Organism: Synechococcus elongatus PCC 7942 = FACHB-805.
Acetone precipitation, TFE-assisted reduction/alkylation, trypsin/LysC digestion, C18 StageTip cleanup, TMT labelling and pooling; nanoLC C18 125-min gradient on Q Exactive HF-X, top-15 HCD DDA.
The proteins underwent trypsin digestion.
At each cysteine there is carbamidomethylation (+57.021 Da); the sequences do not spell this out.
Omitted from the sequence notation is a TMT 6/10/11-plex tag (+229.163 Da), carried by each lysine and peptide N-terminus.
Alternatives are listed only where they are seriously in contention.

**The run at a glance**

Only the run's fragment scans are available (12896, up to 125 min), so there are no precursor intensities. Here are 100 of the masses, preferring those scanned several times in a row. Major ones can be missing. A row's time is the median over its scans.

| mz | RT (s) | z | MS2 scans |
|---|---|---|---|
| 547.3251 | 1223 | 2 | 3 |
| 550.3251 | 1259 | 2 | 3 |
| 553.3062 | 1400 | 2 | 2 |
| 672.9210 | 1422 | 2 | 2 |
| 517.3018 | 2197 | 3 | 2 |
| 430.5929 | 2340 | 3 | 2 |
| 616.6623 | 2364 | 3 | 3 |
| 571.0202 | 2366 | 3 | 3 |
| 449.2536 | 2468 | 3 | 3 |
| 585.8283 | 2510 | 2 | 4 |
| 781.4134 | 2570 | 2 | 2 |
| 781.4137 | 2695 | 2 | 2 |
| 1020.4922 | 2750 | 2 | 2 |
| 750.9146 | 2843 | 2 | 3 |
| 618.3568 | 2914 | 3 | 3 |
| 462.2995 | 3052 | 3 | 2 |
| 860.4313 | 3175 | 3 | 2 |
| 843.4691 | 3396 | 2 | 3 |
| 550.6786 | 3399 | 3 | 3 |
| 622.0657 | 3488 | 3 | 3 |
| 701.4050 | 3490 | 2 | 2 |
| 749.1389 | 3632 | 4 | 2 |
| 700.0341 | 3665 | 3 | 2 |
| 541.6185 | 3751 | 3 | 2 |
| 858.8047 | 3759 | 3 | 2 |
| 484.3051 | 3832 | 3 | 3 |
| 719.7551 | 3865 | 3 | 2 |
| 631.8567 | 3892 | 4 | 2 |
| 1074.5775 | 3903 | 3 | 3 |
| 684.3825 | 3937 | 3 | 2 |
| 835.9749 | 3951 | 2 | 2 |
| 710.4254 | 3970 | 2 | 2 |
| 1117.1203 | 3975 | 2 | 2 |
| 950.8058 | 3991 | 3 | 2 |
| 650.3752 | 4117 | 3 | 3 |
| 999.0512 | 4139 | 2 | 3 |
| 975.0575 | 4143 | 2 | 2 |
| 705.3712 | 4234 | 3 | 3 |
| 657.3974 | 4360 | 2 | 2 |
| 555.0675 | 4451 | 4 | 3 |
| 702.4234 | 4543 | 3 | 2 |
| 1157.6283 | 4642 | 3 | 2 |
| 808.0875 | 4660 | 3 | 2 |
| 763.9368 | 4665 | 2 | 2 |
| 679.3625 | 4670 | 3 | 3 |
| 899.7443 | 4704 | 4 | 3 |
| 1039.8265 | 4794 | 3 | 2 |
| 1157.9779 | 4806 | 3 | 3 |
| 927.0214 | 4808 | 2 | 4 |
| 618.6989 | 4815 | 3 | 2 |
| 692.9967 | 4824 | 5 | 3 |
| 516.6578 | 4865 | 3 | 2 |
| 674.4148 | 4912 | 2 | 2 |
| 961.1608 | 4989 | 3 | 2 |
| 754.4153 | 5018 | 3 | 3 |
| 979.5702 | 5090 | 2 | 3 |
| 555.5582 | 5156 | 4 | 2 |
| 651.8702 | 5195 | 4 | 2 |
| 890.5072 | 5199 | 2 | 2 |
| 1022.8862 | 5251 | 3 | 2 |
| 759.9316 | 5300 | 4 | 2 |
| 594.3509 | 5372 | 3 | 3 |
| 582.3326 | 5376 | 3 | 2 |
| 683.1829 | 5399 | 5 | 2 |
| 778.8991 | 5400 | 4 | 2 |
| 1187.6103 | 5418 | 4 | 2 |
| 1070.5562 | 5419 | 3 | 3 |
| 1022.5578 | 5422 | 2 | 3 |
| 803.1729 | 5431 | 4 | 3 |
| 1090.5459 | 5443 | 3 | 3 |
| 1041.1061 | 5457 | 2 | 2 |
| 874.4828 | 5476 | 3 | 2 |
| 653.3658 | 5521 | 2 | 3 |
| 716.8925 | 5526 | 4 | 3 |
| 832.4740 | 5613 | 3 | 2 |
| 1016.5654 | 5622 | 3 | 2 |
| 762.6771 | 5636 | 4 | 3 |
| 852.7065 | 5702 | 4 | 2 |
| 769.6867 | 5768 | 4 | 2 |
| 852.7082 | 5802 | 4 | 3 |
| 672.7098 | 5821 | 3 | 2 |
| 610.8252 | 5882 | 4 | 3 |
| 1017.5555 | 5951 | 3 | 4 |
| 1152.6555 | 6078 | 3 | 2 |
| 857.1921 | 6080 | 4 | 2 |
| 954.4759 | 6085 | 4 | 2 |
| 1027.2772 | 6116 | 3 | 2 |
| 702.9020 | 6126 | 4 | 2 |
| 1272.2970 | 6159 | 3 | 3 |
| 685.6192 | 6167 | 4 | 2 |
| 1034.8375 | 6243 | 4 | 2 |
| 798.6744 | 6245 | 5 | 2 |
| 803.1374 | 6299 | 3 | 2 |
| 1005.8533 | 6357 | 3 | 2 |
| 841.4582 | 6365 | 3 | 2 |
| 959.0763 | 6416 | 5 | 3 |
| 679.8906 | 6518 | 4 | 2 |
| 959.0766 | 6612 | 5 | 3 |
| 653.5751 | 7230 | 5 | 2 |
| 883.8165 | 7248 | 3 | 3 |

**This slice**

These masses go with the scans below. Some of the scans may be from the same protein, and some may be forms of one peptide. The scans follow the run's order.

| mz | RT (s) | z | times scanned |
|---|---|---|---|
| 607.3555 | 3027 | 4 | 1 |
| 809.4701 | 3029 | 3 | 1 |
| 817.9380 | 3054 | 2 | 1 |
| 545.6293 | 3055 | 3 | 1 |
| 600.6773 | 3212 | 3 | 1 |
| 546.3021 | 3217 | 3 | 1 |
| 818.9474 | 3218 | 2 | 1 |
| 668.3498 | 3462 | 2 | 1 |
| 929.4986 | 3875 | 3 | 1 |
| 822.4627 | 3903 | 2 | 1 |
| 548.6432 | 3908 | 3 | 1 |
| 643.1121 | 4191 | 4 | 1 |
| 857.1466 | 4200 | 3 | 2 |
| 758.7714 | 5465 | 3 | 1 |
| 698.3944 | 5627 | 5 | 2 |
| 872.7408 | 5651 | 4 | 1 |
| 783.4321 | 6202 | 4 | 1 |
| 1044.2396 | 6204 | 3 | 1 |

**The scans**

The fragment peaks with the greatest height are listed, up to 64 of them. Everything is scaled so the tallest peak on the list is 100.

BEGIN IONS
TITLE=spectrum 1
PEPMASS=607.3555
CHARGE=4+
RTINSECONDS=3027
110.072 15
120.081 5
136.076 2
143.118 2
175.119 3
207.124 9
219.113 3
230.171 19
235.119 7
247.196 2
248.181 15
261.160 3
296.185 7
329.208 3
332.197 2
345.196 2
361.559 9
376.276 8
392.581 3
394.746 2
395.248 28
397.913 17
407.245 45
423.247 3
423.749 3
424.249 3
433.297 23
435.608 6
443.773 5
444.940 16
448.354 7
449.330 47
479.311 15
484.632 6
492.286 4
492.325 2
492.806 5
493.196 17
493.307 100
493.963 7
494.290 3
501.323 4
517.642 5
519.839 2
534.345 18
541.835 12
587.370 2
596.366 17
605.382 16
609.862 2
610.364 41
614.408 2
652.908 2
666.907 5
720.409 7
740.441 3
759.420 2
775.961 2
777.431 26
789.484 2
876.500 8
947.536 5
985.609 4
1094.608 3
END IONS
Rank 1: DSKPVPHLFAVGDATGK
Estimated probability: 99%
From: Dihydrolipoyl dehydrogenase (Synpcc7942_1198, Q31NZ1)
Marked peaks: [(110.072, "imm H"), (120.081, "imm F"), (207.124, "PH-CO internal"), (219.113, "FA internal"), (230.171, "whole tag"), (235.119, "PH internal"), (261.160, "LF internal"), (332.197, "LFA internal"), (345.196, "b(1)"), (376.276, "y(1)"), (395.248, "b(3)++"), (407.245, "b(7)+++"), (433.297, "y(2)"), (443.773, "b(4)++"), (444.940, "b(8)+++"), (493.307, "b(5)++"), (493.963, "b(9)+++"), (517.642, "b(10)+++"), (534.345, "y(3)"), (541.835, "b(6)++"), (587.370, "y(4)-H2O"), (605.382, "y(4)"), (610.364, "b(7)++"), (666.907, "b(8)++"), (720.409, "y(5)"), (740.441, "b(9)++"), (759.420, "y(6)-H2O"), (775.961, "b(10)++"), (777.431, "y(6)"), (789.484, "b(3)"), (876.500, "y(7)"), (947.536, "y(8)"), (985.609, "b(5)"), (1094.608, "y(9)")]

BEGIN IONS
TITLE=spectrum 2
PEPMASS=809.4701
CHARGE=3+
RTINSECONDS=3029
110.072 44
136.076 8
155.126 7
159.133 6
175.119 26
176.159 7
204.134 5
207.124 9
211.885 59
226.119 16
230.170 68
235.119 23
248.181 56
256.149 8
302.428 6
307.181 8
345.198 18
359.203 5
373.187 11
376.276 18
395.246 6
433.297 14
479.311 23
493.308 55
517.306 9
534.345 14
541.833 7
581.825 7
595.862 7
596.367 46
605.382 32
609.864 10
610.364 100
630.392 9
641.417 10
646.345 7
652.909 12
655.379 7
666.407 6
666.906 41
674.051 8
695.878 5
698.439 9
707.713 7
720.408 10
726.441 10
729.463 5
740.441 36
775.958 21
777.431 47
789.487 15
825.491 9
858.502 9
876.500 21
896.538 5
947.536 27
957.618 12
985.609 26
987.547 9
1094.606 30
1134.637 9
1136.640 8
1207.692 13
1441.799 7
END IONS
Same neutral mass as scan 1, at another charge and at about the same time. The peaks in common include scan 1's y(2), y(3), y(4), y(5), y(6), y(7), y(8) and y(9).
Rank 1: DSKPVPHLFAVGDATGK
Estimated probability: 99%
From: Dihydrolipoyl dehydrogenase (Synpcc7942_1198, Q31NZ1)
Marked peaks: [(110.072, "imm H"), (207.124, "PH-CO internal"), (230.170, "whole tag"), (235.119, "PH internal"), (345.198, "b(1)"), (376.276, "y(1)"), (395.246, "b(3)++"), (433.297, "y(2)"), (493.308, "b(5)++"), (534.345, "y(3)"), (541.833, "b(6)++"), (605.382, "y(4)"), (610.364, "b(7)++"), (641.417, "SKPV internal"), (666.906, "b(8)++"), (720.408, "y(5)"), (740.441, "b(9)++"), (775.958, "b(10)++"), (777.431, "y(6)"), (789.487, "b(3)"), (825.491, "b(11)++"), (876.500, "y(7)"), (947.536, "y(8)"), (957.618, "a(5)"), (985.609, "b(5)"), (1094.606, "y(9)"), (1207.692, "y(10)"), (1441.799, "y(12)")]

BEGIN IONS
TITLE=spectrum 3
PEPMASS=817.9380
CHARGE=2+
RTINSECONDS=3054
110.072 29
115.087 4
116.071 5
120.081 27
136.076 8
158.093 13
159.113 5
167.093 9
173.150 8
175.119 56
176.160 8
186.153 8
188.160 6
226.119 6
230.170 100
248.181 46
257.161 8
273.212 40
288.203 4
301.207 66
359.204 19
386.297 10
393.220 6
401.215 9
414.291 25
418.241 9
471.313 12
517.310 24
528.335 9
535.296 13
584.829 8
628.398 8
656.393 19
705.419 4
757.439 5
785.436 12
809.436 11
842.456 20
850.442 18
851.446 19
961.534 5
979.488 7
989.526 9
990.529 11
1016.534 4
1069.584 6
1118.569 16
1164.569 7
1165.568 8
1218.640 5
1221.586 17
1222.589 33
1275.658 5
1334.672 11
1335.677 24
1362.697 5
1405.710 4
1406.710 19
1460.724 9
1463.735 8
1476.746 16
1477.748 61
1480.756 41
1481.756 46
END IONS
Rank 1: ALGGQEGFEVGSVR
Estimated probability: 99%
From: Dihydrolipoyl dehydrogenase (Synpcc7942_1198, Q31NZ1)
Marked peaks: [(120.081, "imm F"), (158.093, "y(1)-NH3"), (175.119, "y(1)"), (230.170, "whole tag"), (257.161, "y(2)-NH3"), (273.212, "a(1)"), (301.207, "b(1)"), (386.297, "a(2)"), (401.215, "y(4)-NH3"), (414.291, "b(2)"), (418.241, "y(4)"), (471.313, "b(3)"), (517.310, "y(5)"), (528.335, "b(4)"), (628.398, "a(5)"), (656.393, "b(5)"), (757.439, "a(6)"), (785.436, "b(6)"), (842.456, "b(7)"), (850.442, "y(8)"), (851.446, "y(8) M+1"), (961.534, "a(8)"), (979.488, "y(9)"), (989.526, "b(8)"), (990.529, "b(8) M+1"), (1118.569, "b(9)"), (1164.569, "y(11)"), (1165.568, "y(11) M+1"), (1221.586, "y(12)"), (1334.672, "y(13)")]

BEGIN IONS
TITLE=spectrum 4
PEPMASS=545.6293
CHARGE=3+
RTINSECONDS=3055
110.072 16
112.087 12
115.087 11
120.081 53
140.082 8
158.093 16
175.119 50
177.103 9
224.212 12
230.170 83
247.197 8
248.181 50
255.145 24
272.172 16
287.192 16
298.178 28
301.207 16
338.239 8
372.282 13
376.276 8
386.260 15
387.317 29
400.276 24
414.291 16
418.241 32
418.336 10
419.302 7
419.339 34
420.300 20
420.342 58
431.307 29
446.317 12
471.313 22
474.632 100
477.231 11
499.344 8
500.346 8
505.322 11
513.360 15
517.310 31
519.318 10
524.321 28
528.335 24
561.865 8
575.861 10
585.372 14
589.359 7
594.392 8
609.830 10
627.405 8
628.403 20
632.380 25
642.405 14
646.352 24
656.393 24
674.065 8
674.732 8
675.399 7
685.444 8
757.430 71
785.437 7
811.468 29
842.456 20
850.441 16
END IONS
The same neutral mass as scan 3, at another charge and at about the same time. Recurring here: that scan's b(4), b(5), b(6), b(7), y(1), y(4), y(5) and y(8).
Rank 1: ALGGQEGFEVGSVR
Estimated probability: 99%
From: Dihydrolipoyl dehydrogenase (Synpcc7942_1198, Q31NZ1)
Marked peaks: [(112.087, "imm R-NH3"), (120.081, "imm F"), (158.093, "y(1)-NH3"), (175.119, "y(1)"), (230.170, "whole tag"), (301.207, "b(1)"), (414.291, "b(2)"), (418.241, "y(4)"), (471.313, "b(3)"), (517.310, "y(5)"), (528.335, "b(4)"), (646.352, "y(6)"), (656.393, "b(5)"), (785.437, "b(6)"), (842.456, "b(7)"), (850.441, "y(8)")]

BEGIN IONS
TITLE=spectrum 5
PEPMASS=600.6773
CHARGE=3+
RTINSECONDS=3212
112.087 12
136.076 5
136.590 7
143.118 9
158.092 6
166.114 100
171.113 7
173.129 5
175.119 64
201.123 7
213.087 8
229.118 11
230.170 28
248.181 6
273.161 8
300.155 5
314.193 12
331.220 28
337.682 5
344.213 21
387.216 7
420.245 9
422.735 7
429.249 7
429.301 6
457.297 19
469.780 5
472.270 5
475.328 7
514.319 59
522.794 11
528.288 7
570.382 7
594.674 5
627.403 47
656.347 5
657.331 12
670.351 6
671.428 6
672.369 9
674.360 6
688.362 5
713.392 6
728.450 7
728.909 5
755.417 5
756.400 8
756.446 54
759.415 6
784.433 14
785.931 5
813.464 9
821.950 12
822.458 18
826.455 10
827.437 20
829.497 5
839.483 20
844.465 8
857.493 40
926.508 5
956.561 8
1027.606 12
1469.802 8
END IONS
Rank 1: NLGLETVAVEVDRR
Estimated probability: 99%
From: Dihydrolipoyl dehydrogenase (Synpcc7942_1198, Q31NZ1)
Marked peaks: [(112.087, "imm R-NH3"), (143.118, "LG-CO internal"), (158.092, "y(1)-NH3"), (166.114, "y(2)++"), (171.113, "LG internal"), (173.129, "TV-CO internal"), (175.119, "y(1)"), (201.123, "TV internal"), (229.118, "VE internal"), (230.170, "whole tag"), (273.161, "y(4)++"), (300.155, "GLE internal"), (314.193, "y(2)-NH3"), (331.220, "y(2)"), (337.682, "y(5)++"), (344.213, "b(1)"), (387.216, "y(6)++"), (422.735, "y(7)++"), (429.301, "a(2)"), (457.297, "b(2)"), (472.270, "y(8)++"), (514.319, "b(3)"), (522.794, "y(9)++"), (528.288, "y(4)-NH3"), (594.674, "precursor-H2O+++"), (627.403, "b(4)"), (656.347, "y(5)-H2O"), (657.331, "y(5)-NH3"), (672.369, "y(12)++"), (674.360, "y(5)"), (728.450, "a(5)"), (728.909, "y(13)++"), (755.417, "y(6)-H2O"), (756.400, "y(6)-NH3"), (756.446, "b(5)"), (813.464, "b(13)++"), (826.455, "y(7)-H2O"), (827.437, "y(7)-NH3"), (829.497, "a(6)"), (839.483, "b(6)-H2O"), (844.465, "y(7)"), (857.493, "b(6)"), (926.508, "y(8)-NH3"), (956.561, "b(7)"), (1027.606, "b(8)"), (1469.802, "b(12)")]

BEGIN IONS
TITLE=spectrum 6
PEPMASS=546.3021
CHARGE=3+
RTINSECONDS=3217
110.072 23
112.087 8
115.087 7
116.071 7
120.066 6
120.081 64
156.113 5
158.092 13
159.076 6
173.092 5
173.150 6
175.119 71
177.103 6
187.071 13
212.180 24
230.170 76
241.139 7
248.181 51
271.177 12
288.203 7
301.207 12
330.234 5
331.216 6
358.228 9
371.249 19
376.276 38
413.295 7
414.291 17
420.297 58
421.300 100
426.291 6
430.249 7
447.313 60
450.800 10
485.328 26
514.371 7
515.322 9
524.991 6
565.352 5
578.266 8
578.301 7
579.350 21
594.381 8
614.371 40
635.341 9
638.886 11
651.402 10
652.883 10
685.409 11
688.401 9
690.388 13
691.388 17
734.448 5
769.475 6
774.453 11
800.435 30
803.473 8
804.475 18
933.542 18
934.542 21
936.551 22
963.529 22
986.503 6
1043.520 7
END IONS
Rank 1: ALAEADADGFAK
Estimated probability: 99%
From: Dihydrolipoyl dehydrogenase (Synpcc7942_1198, Q31NZ1)
Marked peaks: [(120.081, "imm F"), (230.170, "whole tag"), (301.207, "b(1)"), (376.276, "y(1)"), (414.291, "b(2)"), (447.313, "y(2)"), (485.328, "b(3)"), (594.381, "y(3)"), (614.371, "b(4)"), (651.402, "y(4)"), (685.409, "b(5)"), (800.435, "b(6)"), (986.503, "b(8)"), (1043.520, "b(9)")]

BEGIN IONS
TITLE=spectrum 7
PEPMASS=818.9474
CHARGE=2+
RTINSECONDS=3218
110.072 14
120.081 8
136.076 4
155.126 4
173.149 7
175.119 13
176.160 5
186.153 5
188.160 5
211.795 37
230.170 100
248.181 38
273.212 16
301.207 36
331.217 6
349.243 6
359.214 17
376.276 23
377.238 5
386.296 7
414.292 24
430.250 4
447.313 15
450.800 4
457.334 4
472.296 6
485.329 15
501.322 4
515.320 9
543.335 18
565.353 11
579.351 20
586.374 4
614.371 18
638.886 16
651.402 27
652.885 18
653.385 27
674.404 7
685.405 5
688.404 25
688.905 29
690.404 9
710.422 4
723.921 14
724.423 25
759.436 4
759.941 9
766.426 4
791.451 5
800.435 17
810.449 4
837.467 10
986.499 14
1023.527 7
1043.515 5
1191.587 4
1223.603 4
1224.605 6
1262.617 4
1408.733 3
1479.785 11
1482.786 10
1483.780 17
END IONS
The same neutral mass as scan 6, in a different charge state and at about the same time. Recurring here: that scan's b(4), b(5), b(6), b(8), b(9), y(1), y(2) and y(4).
Rank 1: ALAEADADGFAK
Estimated probability: 99%
From: Dihydrolipoyl dehydrogenase (Synpcc7942_1198, Q31NZ1)
Marked peaks: [(120.081, "imm F"), (230.170, "whole tag"), (273.212, "a(1)"), (301.207, "b(1)"), (376.276, "y(1)"), (386.296, "a(2)"), (414.292, "b(2)"), (447.313, "y(2)"), (457.334, "a(3)"), (485.329, "b(3)"), (586.374, "a(4)"), (614.371, "b(4)"), (651.402, "y(4)"), (685.405, "b(5)"), (766.426, "y(5)"), (800.435, "b(6)"), (837.467, "y(6)"), (986.499, "b(8)"), (1023.527, "y(8)"), (1043.515, "b(9)"), (1223.603, "y(10)"), (1224.605, "y(10) M+1")]

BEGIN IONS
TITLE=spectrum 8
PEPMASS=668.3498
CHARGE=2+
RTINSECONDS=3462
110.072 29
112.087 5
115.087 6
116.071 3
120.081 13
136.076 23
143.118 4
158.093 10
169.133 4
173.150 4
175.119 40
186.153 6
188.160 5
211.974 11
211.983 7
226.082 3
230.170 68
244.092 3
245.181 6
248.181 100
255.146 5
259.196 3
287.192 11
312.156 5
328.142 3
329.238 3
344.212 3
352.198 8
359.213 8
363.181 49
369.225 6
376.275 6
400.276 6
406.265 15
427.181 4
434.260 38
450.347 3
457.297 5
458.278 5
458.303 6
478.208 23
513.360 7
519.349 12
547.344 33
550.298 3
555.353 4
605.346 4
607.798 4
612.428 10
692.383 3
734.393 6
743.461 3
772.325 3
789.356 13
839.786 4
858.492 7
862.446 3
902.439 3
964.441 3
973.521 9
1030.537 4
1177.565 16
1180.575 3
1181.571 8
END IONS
Rank 1: GFIPVDDGMR
Estimated probability: 99%
From: Dihydrolipoyl dehydrogenase (Synpcc7942_1198, Q31NZ1)
Marked peaks: [(112.087, "imm R-NH3"), (120.081, "imm F"), (158.093, "y(1)-NH3"), (175.119, "y(1)"), (230.170, "whole tag"), (259.196, "a(1)"), (287.192, "b(1)"), (312.156, "PVD internal"), (363.181, "y(3)"), (406.265, "a(2)"), (427.181, "PVDD internal"), (434.260, "b(2)"), (478.208, "y(4)"), (519.349, "a(3)"), (547.344, "b(3)"), (743.461, "b(5)"), (772.325, "y(7)-NH3"), (789.356, "y(7)"), (858.492, "b(6)"), (902.439, "y(8)"), (973.521, "b(7)"), (1030.537, "b(8)")]

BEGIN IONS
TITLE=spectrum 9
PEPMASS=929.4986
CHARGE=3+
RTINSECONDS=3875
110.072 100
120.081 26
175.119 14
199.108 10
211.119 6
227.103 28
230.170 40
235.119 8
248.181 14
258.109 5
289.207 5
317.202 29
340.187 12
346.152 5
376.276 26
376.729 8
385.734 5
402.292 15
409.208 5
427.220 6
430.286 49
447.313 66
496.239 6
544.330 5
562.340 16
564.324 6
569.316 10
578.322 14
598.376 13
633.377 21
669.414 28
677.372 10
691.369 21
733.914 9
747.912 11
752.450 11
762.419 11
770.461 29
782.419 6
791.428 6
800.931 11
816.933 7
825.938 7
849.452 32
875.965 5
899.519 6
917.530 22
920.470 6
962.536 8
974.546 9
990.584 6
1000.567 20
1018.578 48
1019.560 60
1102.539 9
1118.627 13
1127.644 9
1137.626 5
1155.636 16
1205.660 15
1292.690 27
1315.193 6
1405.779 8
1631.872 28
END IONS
Rank 1: SIPAATFTHPEISSVGLSEADAK
Estimated probability: 99%
From: Dihydrolipoyl dehydrogenase (Synpcc7942_1198, Q31NZ1)
Marked peaks: [(110.072, "imm H"), (120.081, "imm F"), (199.108, "PE-CO internal"), (227.103, "PE internal"), (230.170, "whole tag"), (235.119, "HP internal"), (258.109, "ADA internal"), (289.207, "a(1)"), (317.202, "b(1)"), (340.187, "PEI internal"), (376.276, "y(1)"), (402.292, "a(2)"), (427.220, "PEIS internal"), (430.286, "b(2)"), (447.313, "y(2)"), (544.330, "y(3)-H2O"), (562.340, "y(3)"), (569.316, "b(9)-H2O++"), (578.322, "b(9)++"), (598.376, "b(4)"), (633.377, "y(4)"), (669.414, "b(5)"), (691.369, "b(11)++"), (747.912, "b(12)++"), (752.450, "b(6)-H2O"), (762.419, "y(5)"), (770.461, "b(6)"), (782.419, "b(13)-H2O++"), (791.428, "b(13)++"), (825.938, "b(14)-H2O++"), (849.452, "y(6)"), (875.965, "y(15)-H2O++"), (899.519, "b(7)-H2O"), (917.530, "b(7)"), (962.536, "y(7)"), (990.584, "a(8)"), (1000.567, "b(8)-H2O"), (1018.578, "b(8)"), (1019.560, "y(8)"), (1118.627, "y(9)"), (1127.644, "a(9)"), (1137.626, "b(9)-H2O"), (1155.636, "b(9)"), (1205.660, "y(10)"), (1292.690, "y(11)"), (1405.779, "y(12)"), (1631.872, "y(14)")]

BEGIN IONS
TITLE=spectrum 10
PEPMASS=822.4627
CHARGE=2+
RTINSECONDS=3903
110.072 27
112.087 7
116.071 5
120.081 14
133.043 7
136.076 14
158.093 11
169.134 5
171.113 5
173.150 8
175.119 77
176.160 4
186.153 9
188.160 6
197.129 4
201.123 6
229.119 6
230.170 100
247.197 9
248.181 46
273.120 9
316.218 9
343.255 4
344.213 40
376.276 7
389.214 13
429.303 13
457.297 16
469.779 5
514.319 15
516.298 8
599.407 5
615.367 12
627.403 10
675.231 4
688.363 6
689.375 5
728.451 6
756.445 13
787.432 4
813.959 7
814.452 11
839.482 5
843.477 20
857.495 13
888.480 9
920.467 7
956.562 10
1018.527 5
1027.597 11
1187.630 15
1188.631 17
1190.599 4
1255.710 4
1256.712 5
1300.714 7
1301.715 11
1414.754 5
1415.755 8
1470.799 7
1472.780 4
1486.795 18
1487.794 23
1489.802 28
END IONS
Against scan 5, the neutral mass is about 156.10 Da lighter. Shared peaks include scan 5's b(2), b(3), b(4), b(5), b(6), b(7), b(8) and y(1). Moved by the same mass: that scan's y(7) to 688.363 (y(6) here).
Rank 1: NLGLETVAVEVDR
Estimated probability: 99%
From: Dihydrolipoyl dehydrogenase (Synpcc7942_1198, Q31NZ1)
Marked peaks: [(112.087, "imm R-NH3"), (158.093, "y(1)-NH3"), (175.119, "y(1)"), (230.170, "whole tag"), (273.120, "y(2)-NH3"), (316.218, "a(1)"), (344.213, "b(1)"), (389.214, "y(3)"), (429.303, "a(2)"), (457.297, "b(2)"), (514.319, "b(3)"), (599.407, "a(4)"), (627.403, "b(4)"), (688.363, "y(6)"), (728.451, "a(5)"), (756.445, "b(5)"), (787.432, "y(7)"), (839.482, "b(6)-H2O"), (857.495, "b(6)"), (888.480, "y(8)"), (956.562, "b(7)"), (1027.597, "b(8)"), (1187.630, "y(11)"), (1188.631, "y(11) M+1"), (1255.710, "b(10)"), (1256.712, "b(10) M+1"), (1300.714, "y(12)"), (1301.715, "y(12) M+1")]

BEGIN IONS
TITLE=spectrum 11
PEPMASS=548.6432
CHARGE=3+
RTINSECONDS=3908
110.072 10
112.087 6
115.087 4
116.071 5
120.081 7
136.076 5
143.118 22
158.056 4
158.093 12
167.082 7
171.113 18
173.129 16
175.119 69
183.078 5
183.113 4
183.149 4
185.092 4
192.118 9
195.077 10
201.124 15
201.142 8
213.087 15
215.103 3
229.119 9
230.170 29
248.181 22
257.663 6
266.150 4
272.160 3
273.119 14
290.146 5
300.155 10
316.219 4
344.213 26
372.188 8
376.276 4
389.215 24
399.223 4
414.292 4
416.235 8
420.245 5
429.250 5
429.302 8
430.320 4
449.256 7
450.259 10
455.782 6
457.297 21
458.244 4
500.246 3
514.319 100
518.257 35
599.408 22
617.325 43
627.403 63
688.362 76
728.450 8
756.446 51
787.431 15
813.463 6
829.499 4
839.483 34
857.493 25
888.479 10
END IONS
Same neutral mass as scan 10, in a different charge state and at about the same time. Recurring here: scan 10's b(4), b(5), b(6), y(1), y(3), y(6), y(7) and y(8).
Rank 1: NLGLETVAVEVDR
Estimated probability: 99%
From: Dihydrolipoyl dehydrogenase (Synpcc7942_1198, Q31NZ1)
Marked peaks: [(112.087, "imm R-NH3"), (143.118, "LG-CO internal"), (158.093, "y(1)-NH3"), (171.113, "LG internal"), (173.129, "TV-CO internal"), (175.119, "y(1)"), (183.113, "TV-H2O internal"), (201.124, "TV internal"), (215.103, "VD internal"), (229.119, "VE internal"), (230.170, "whole tag"), (272.160, "TVA internal"), (273.119, "y(2)-NH3"), (290.146, "y(2)"), (300.155, "GLE internal"), (316.219, "a(1)"), (344.213, "b(1)"), (372.188, "y(3)-NH3"), (389.215, "y(3)"), (399.223, "VAVE internal"), (429.302, "a(2)"), (457.297, "b(2)"), (500.246, "y(4)-H2O"), (514.319, "b(3)"), (518.257, "y(4)"), (599.408, "a(4)"), (617.325, "y(5)"), (627.403, "b(4)"), (688.362, "y(6)"), (728.450, "a(5)"), (756.446, "b(5)"), (787.431, "y(7)"), (829.499, "a(6)"), (839.483, "b(6)-H2O"), (857.493, "b(6)"), (888.479, "y(8)")]

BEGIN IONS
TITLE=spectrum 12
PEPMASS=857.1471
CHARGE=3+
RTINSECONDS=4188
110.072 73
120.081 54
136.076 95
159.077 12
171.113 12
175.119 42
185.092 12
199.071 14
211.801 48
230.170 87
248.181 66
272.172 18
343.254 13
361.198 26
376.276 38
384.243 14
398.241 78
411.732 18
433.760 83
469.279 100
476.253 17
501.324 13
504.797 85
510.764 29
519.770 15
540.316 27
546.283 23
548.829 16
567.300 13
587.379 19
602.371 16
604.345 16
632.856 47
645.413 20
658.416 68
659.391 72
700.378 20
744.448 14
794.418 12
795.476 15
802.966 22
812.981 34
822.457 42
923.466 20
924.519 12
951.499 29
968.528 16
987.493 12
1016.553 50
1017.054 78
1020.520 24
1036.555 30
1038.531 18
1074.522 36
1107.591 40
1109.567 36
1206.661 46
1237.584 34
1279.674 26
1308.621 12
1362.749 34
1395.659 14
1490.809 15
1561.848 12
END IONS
Rank 1: LMLAHAAAAQGVVAIENITGHPR
Estimated probability: 99%
From: Dihydrolipoyl dehydrogenase (Synpcc7942_1198, Q31NZ1)
Marked peaks: [(110.072, "imm H"), (159.077, "TG internal"), (171.113, "VA internal"), (175.119, "y(1)"), (230.170, "whole tag"), (272.172, "y(2)"), (343.254, "b(1)"), (398.241, "b(5)++"), (433.760, "b(6)++"), (469.279, "b(7)++"), (504.797, "b(8)++"), (540.316, "b(9)++"), (567.300, "y(5)"), (587.379, "b(3)"), (604.345, "b(10)++"), (632.856, "b(11)++"), (658.416, "b(4)"), (795.476, "b(5)"), (923.466, "y(8)"), (1036.555, "y(9)"), (1107.591, "y(10)"), (1206.661, "y(11)"), (1362.749, "y(13)"), (1490.809, "y(14)"), (1561.848, "y(15)")]

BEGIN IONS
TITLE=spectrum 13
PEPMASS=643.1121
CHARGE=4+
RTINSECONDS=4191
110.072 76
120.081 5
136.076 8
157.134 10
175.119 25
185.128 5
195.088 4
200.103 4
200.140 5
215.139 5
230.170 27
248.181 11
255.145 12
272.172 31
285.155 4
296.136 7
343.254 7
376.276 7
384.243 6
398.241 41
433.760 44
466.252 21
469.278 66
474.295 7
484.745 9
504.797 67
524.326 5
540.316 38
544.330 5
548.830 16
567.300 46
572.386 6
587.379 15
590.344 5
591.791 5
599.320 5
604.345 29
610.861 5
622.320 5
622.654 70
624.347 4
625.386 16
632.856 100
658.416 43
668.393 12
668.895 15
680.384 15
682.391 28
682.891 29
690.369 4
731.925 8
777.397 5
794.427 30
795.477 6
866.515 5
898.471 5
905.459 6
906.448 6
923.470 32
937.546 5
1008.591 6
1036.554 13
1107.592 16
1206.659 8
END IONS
Same neutral mass as scan 12, at another charge and at about the same time. Recurring here: scan 12's b(11)++, y(1), y(2), y(5), y(8), y(9), y(10) and y(11).
Rank 1: LMLAHAAAAQGVVAIENITGHPR
Estimated probability: 99%
From: Dihydrolipoyl dehydrogenase (Synpcc7942_1198, Q31NZ1)
Marked peaks: [(110.072, "imm H"), (157.134, "LA-CO internal"), (175.119, "y(1)"), (185.128, "LA internal"), (195.088, "GH internal"), (200.103, "AQ internal"), (215.139, "IT internal"), (230.170, "whole tag"), (255.145, "y(2)-NH3"), (272.172, "y(2)"), (285.155, "QGV internal"), (296.136, "TGH internal"), (343.254, "b(1)"), (398.241, "b(5)++"), (433.760, "b(6)++"), (466.252, "y(4)"), (469.278, "b(7)++"), (474.295, "b(2)"), (504.797, "b(8)++"), (540.316, "b(9)++"), (567.300, "y(5)"), (587.379, "b(3)"), (604.345, "b(10)++"), (624.347, "b(11)-NH3++"), (632.856, "b(11)++"), (658.416, "b(4)"), (680.384, "y(6)"), (682.391, "b(12)++"), (682.891, "b(12)++ M+1"), (731.925, "b(13)++"), (777.397, "y(7)-NH3"), (794.427, "y(7)"), (795.477, "b(5)"), (866.515, "b(6)"), (905.459, "y(8)-H2O"), (906.448, "y(8)-NH3"), (923.470, "y(8)"), (937.546, "b(7)"), (1008.591, "b(8)"), (1036.554, "y(9)"), (1107.592, "y(10)"), (1206.659, "y(11)")]

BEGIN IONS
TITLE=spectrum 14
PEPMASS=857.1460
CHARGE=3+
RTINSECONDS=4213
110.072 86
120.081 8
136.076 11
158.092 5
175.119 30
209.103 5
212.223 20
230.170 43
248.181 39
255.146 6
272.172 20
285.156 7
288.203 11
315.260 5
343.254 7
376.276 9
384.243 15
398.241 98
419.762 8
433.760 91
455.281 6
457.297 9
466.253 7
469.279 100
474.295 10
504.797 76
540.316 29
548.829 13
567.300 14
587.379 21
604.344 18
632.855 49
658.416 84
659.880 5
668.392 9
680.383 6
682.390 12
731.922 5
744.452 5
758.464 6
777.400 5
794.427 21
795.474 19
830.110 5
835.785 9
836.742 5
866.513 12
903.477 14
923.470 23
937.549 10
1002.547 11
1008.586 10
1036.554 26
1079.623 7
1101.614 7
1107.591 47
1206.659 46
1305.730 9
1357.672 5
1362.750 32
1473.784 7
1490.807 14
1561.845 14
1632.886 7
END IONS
Same neutral mass as scan 13, at another charge and at about the same time. Shared peaks include that scan's y(4), y(5), y(6), y(7), y(8), y(9), y(10) and y(11).
Rank 1: LMLAHAAAAQGVVAIENITGHPR
Estimated probability: 99%
From: Dihydrolipoyl dehydrogenase (Synpcc7942_1198, Q31NZ1)
Marked peaks: [(110.072, "imm H"), (158.092, "y(1)-NH3"), (175.119, "y(1)"), (209.103, "AH internal"), (230.170, "whole tag"), (255.146, "y(2)-NH3"), (272.172, "y(2)"), (285.156, "QGV internal"), (315.260, "a(1)"), (343.254, "b(1)"), (398.241, "b(5)++"), (433.760, "b(6)++"), (466.253, "y(4)"), (469.279, "b(7)++"), (474.295, "b(2)"), (504.797, "b(8)++"), (540.316, "b(9)++"), (567.300, "y(5)"), (587.379, "b(3)"), (604.344, "b(10)++"), (632.855, "b(11)++"), (658.416, "b(4)"), (680.383, "y(6)"), (682.390, "b(12)++"), (731.922, "b(13)++"), (777.400, "y(7)-NH3"), (794.427, "y(7)"), (795.474, "b(5)"), (866.513, "b(6)"), (923.470, "y(8)"), (937.549, "b(7)"), (1008.586, "b(8)"), (1036.554, "y(9)"), (1079.623, "b(9)"), (1107.591, "y(10)"), (1206.659, "y(11)"), (1305.730, "y(12)"), (1362.750, "y(13)"), (1473.784, "y(14)-NH3"), (1490.807, "y(14)"), (1561.845, "y(15)"), (1632.886, "y(16)")]

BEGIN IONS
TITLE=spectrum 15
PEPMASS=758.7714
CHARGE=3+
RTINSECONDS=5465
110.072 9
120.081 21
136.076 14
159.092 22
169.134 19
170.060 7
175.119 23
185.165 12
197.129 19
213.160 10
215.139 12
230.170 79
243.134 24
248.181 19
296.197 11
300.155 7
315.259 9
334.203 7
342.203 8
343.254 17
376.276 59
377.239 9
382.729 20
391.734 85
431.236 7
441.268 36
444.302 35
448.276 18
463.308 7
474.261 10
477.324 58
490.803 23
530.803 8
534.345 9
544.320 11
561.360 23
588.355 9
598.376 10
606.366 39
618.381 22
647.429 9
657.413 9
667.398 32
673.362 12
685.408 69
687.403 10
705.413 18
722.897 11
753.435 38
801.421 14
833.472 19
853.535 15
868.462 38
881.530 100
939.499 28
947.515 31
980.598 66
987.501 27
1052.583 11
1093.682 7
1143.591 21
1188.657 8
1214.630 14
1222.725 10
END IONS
Rank 1: ITPGSPVVIELADFETK
Estimated probability: 99%
From: Dihydrolipoyl dehydrogenase (Synpcc7942_1198, Q31NZ1)
Marked peaks: [(120.081, "imm F"), (169.134, "PV-CO internal"), (185.165, "VI-CO internal"), (197.129, "PV internal"), (213.160, "VI internal"), (215.139, "IE-CO internal"), (230.170, "whole tag"), (243.134, "IE internal"), (296.197, "PVV internal"), (300.155, "LAD internal"), (315.259, "a(1)"), (342.203, "VIE internal"), (343.254, "b(1)"), (376.276, "y(1)"), (441.268, "VVIE internal"), (444.302, "b(2)"), (477.324, "y(2)"), (588.355, "y(3)-H2O"), (598.376, "b(4)"), (606.366, "y(3)"), (657.413, "a(5)"), (667.398, "b(5)-H2O"), (685.408, "b(5)"), (753.435, "y(4)"), (853.535, "a(7)"), (868.462, "y(5)"), (881.530, "b(7)"), (939.499, "y(6)"), (980.598, "b(8)"), (1052.583, "y(7)"), (1093.682, "b(9)"), (1222.725, "b(10)")]

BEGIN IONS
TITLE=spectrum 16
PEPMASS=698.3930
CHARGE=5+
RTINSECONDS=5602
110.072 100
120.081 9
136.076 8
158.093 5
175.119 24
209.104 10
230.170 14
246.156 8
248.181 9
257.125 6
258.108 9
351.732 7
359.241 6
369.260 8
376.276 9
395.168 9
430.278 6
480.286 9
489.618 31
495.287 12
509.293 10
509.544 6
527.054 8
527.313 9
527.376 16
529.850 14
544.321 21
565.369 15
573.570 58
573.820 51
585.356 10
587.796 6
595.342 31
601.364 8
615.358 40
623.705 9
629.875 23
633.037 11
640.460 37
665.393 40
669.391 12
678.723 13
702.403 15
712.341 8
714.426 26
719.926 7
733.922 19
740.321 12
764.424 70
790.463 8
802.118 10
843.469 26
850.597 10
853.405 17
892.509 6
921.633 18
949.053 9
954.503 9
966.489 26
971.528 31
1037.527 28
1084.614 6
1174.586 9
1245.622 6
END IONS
Rank 1: KDTGEVLGAHIFGLHAADLIQEVANAIAR
Estimated probability: 98%
From: Dihydrolipoyl dehydrogenase (Synpcc7942_1198, Q31NZ1)
Marked peaks: [(110.072, "imm H"), (120.081, "imm F"), (158.093, "y(1)-NH3"), (175.119, "y(1)"), (209.104, "AH internal"), (230.170, "whole tag"), (246.156, "y(2)"), (257.125, "ANA internal"), (258.108, "QE internal"), (351.732, "b(2)++"), (359.241, "y(3)"), (395.168, "HAAD internal"), (430.278, "y(4)"), (489.618, "b(10)+++"), (495.287, "b(5)++"), (527.313, "b(11)+++"), (544.321, "y(5)"), (595.342, "b(13)+++"), (601.364, "b(7)++"), (615.358, "y(6)"), (629.875, "b(8)++"), (633.037, "b(14)+++"), (665.393, "b(9)++"), (678.723, "b(15)+++"), (702.403, "b(16)+++"), (714.426, "y(7)"), (733.922, "b(10)++"), (764.424, "b(18)+++"), (790.463, "b(11)++"), (802.118, "b(19)+++"), (843.469, "y(8)"), (892.509, "b(13)++"), (949.053, "b(14)++"), (954.503, "y(9)-NH3"), (971.528, "y(9)"), (1084.614, "y(10)")]
Likely interfering peptide: ALILPIAHALISFESDR (3+, m/z 699.08): b(3) 527.376, b(4) 640.460, y(6) 740.321, b(6) 850.597, y(7) 853.405, b(7) 921.633, y(8) 966.489, y(9) 1037.527, y(10) 1174.586, y(11) 1245.622

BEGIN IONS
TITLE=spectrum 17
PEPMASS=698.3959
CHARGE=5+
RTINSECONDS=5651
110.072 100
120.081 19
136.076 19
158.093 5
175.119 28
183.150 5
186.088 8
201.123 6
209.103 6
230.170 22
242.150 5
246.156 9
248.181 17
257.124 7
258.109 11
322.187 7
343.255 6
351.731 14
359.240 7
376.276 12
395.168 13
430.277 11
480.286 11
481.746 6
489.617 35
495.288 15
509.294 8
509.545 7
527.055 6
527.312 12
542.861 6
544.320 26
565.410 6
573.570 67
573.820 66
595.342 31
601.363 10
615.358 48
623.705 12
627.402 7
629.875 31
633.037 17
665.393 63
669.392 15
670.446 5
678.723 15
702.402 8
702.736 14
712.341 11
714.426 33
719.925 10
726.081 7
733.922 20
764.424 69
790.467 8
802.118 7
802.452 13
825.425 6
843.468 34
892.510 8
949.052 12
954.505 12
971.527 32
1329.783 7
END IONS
Same precursor as scan 16. Shared peaks include that scan's y(2), y(3), y(4), y(5), y(6), y(7), y(8) and y(9).
Rank 1: KDTGEVLGAHIFGLHAADLIQEVANAIAR
Estimated probability: 99%
From: Dihydrolipoyl dehydrogenase (Synpcc7942_1198, Q31NZ1)
Marked peaks: [(110.072, "imm H"), (120.081, "imm F"), (158.093, "y(1)-NH3"), (175.119, "y(1)"), (186.088, "AN internal"), (209.103, "AH internal"), (230.170, "whole tag"), (242.150, "IQ internal"), (246.156, "y(2)"), (257.124, "ANA internal"), (258.109, "QE internal"), (322.187, "AHI internal"), (351.731, "b(2)++"), (359.240, "y(3)"), (395.168, "HAAD internal"), (430.277, "y(4)"), (489.617, "b(10)+++"), (495.288, "b(5)++"), (527.312, "b(11)+++"), (544.320, "y(5)"), (595.342, "b(13)+++"), (601.363, "b(7)++"), (615.358, "y(6)"), (629.875, "b(8)++"), (633.037, "b(14)+++"), (665.393, "b(9)++"), (678.723, "b(15)+++"), (702.402, "b(16)+++"), (702.736, "b(16)+++ M+1"), (714.426, "y(7)"), (726.081, "b(17)+++"), (733.922, "b(10)++"), (764.424, "b(18)+++"), (790.467, "b(11)++"), (802.118, "b(19)+++"), (802.452, "b(19)+++ M+1"), (843.468, "y(8)"), (892.510, "b(13)++"), (949.052, "b(14)++"), (954.505, "y(9)-NH3"), (971.527, "y(9)"), (1329.783, "b(9)")]

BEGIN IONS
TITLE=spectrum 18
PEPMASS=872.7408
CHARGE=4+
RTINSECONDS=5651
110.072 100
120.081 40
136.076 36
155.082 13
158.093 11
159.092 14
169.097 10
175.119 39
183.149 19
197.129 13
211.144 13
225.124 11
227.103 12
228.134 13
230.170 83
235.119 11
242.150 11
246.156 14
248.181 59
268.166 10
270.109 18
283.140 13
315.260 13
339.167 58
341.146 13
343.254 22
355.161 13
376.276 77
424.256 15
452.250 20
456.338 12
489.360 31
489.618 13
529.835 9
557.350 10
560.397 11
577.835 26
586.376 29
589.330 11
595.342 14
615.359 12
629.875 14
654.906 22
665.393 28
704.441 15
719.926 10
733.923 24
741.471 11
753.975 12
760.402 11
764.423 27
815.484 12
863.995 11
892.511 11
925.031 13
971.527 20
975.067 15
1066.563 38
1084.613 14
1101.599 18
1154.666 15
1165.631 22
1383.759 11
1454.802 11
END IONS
Same neutral mass as scan 16, in a different charge state. Shared peaks include scan 16's b(13)++, b(13)+++, b(18)+++, y(1), y(2), y(6), y(9) and y(10).
Rank 1: KDTGEVLGAHIFGLHAADLIQEVANAIAR
Estimated probability: 90%
From: Dihydrolipoyl dehydrogenase (Synpcc7942_1198, Q31NZ1)
Marked peaks: [(110.072, "imm H"), (120.081, "imm F"), (158.093, "y(1)-NH3"), (175.119, "y(1)"), (230.170, "whole tag"), (242.150, "LGA internal"), (246.156, "y(2)"), (489.618, "b(10)+++"), (595.342, "b(13)+++"), (615.359, "y(6)"), (629.875, "b(8)++"), (665.393, "b(9)++"), (733.923, "b(10)++"), (764.423, "b(18)+++"), (863.995, "b(12)++"), (892.511, "b(13)++"), (971.527, "y(9)"), (1084.613, "y(10)"), (1383.759, "y(13)"), (1454.802, "y(14)")]

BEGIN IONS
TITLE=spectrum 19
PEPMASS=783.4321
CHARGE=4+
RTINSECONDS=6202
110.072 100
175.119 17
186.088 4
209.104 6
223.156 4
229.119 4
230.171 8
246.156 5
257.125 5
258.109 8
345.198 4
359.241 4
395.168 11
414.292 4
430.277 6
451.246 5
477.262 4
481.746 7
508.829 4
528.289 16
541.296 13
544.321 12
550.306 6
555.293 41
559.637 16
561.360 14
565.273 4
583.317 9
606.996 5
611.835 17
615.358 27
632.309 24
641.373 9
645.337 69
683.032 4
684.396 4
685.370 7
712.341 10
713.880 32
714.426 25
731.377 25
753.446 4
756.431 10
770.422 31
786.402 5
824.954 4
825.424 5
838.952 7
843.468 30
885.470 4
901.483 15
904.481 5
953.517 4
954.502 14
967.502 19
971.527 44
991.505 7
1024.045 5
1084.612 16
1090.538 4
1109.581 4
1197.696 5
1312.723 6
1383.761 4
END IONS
Compared with scan 16, the neutral mass is about 357.23 Da lighter. Shared peaks include that scan's y(3), y(4), y(5), y(6), y(7), y(8), y(9) and y(10). Moved by the same mass, divided by the ion's charge: that scan's b(10)++ to 555.293 (b(9)++ here), b(11)++ to 611.835 (b(10)++ here), b(13)++ to 713.880 (b(12)++ here), b(14)++ to 770.422 (b(13)++ here), b(15)+++ to 559.637 (b(14)+++ here).
Rank 1: DTGEVLGAHIFGLHAADLIQEVANAIAR
Estimated probability: 98%
From: Dihydrolipoyl dehydrogenase (Synpcc7942_1198, Q31NZ1)
Marked peaks: [(110.072, "imm H"), (175.119, "y(1)"), (186.088, "AN internal"), (209.104, "AH internal"), (229.119, "EV internal"), (230.171, "whole tag"), (246.156, "y(2)"), (257.125, "ANA internal"), (258.109, "QE internal"), (345.198, "b(1)"), (359.241, "y(3)"), (395.168, "HAAD internal"), (430.277, "y(4)"), (477.262, "y(9)-H2O++"), (544.321, "y(5)"), (555.293, "b(9)++"), (559.637, "b(14)+++"), (583.317, "b(15)+++"), (606.996, "b(16)+++"), (611.835, "b(10)++"), (615.358, "y(6)"), (632.309, "b(4)"), (645.337, "b(17)+++"), (683.032, "b(18)+++"), (685.370, "b(11)++"), (713.880, "b(12)++"), (714.426, "y(7)"), (731.377, "b(5)"), (770.422, "b(13)++"), (838.952, "b(14)++"), (843.468, "y(8)"), (901.483, "b(7)"), (953.517, "y(9)-H2O"), (954.502, "b(8)-H2O"), (967.502, "b(17)++"), (971.527, "y(9)"), (1024.045, "b(18)++"), (1084.612, "y(10)"), (1109.581, "b(9)"), (1197.696, "y(11)"), (1312.723, "y(12)"), (1383.761, "y(13)")]

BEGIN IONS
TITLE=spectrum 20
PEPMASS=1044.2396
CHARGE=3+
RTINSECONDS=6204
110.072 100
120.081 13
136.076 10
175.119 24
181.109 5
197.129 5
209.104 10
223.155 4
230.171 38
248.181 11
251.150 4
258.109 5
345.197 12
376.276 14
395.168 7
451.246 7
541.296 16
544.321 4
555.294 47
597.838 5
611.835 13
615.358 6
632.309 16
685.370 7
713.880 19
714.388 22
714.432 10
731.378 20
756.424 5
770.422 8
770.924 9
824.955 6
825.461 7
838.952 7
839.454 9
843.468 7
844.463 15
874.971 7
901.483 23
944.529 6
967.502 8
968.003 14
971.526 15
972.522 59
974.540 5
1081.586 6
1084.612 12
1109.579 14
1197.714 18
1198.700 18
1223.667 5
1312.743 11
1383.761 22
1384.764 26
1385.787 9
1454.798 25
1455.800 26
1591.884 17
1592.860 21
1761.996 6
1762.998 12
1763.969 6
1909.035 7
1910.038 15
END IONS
Same neutral mass as scan 19, in a different charge state and at about the same time. Recurring here: that scan's y(1), y(5), y(6), y(7), y(8), y(9), y(10) and y(13).
Rank 1: DTGEVLGAHIFGLHAADLIQEVANAIAR
Estimated probability: 99%
From: Dihydrolipoyl dehydrogenase (Synpcc7942_1198, Q31NZ1)
Marked peaks: [(110.072, "imm H"), (120.081, "imm F"), (175.119, "y(1)"), (181.109, "AH-CO internal"), (209.104, "AH internal"), (223.155, "HI-CO internal"), (230.171, "whole tag"), (251.150, "HI internal"), (258.109, "QE internal"), (345.197, "b(1)"), (395.168, "HAAD internal"), (544.321, "y(5)"), (555.294, "b(9)++"), (611.835, "b(10)++"), (615.358, "y(6)"), (632.309, "b(4)"), (685.370, "b(11)++"), (713.880, "b(12)++"), (714.388, "b(12)++ M+1"), (714.432, "y(7)"), (731.378, "b(5)"), (770.422, "b(13)++"), (770.924, "b(13)++ M+1"), (825.461, "y(8)-H2O"), (838.952, "b(14)++"), (839.454, "b(14)++ M+1"), (843.468, "y(8)"), (844.463, "b(6)"), (901.483, "b(7)"), (944.529, "a(8)"), (967.502, "b(17)++"), (968.003, "b(17)++ M+1"), (971.526, "y(9)"), (972.522, "b(8)"), (1081.586, "a(9)"), (1084.612, "y(10)"), (1109.579, "b(9)"), (1383.761, "y(13)"), (1384.764, "y(13) M+1"), (1454.798, "y(14)"), (1455.800, "y(14) M+1"), (1909.035, "y(18)"), (1910.038, "y(18) M+1")]

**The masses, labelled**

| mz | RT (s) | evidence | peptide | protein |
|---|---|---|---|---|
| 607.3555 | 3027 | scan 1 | DSKPVPHLFAVGDATGK | Dihydrolipoyl dehydrogenase (Q31NZ1) |
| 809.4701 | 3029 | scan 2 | DSKPVPHLFAVGDATGK | Dihydrolipoyl dehydrogenase (Q31NZ1) |
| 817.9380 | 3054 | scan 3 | ALGGQEGFEVGSVR | Dihydrolipoyl dehydrogenase (Q31NZ1) |
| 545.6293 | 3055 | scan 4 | ALGGQEGFEVGSVR | Dihydrolipoyl dehydrogenase (Q31NZ1) |
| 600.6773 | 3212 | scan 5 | NLGLETVAVEVDRR | Dihydrolipoyl dehydrogenase (Q31NZ1) |
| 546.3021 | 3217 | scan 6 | ALAEADADGFAK | Dihydrolipoyl dehydrogenase (Q31NZ1) |
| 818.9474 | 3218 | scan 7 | ALAEADADGFAK | Dihydrolipoyl dehydrogenase (Q31NZ1) |
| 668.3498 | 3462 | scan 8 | GFIPVDDGMR | Dihydrolipoyl dehydrogenase (Q31NZ1) |
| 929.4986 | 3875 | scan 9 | SIPAATFTHPEISSVGLSEADAK | Dihydrolipoyl dehydrogenase (Q31NZ1) |
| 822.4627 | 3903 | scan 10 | NLGLETVAVEVDR | Dihydrolipoyl dehydrogenase (Q31NZ1) |
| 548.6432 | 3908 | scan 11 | NLGLETVAVEVDR | Dihydrolipoyl dehydrogenase (Q31NZ1) |
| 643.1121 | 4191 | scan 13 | LMLAHAAAAQGVVAIENITGHPR | Dihydrolipoyl dehydrogenase (Q31NZ1) |
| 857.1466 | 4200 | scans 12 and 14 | LMLAHAAAAQGVVAIENITGHPR | Dihydrolipoyl dehydrogenase (Q31NZ1) |
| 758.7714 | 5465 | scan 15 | ITPGSPVVIELADFETK | Dihydrolipoyl dehydrogenase (Q31NZ1) |
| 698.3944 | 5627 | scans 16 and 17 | KDTGEVLGAHIFGLHAADLIQEVANAIAR | Dihydrolipoyl dehydrogenase (Q31NZ1) |
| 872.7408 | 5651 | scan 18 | KDTGEVLGAHIFGLHAADLIQEVANAIAR | Dihydrolipoyl dehydrogenase (Q31NZ1) |
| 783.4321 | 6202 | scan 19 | DTGEVLGAHIFGLHAADLIQEVANAIAR | Dihydrolipoyl dehydrogenase (Q31NZ1) |
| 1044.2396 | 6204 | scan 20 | DTGEVLGAHIFGLHAADLIQEVANAIAR | Dihydrolipoyl dehydrogenase (Q31NZ1) |

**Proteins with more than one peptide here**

- Scans 1, 2, 3, 4, 5, 6, 7, 8, 9, 10, 11, 12, 13, 14, 15, 16, 17, 18, 19 and 20: 11 peptides of Dihydrolipoyl dehydrogenase (Synpcc7942_1198, Q31NZ1). These scans cover residues 246-262, 285-308, 312-351, 357-393, 402-413 and 418-446 of its 479 residues.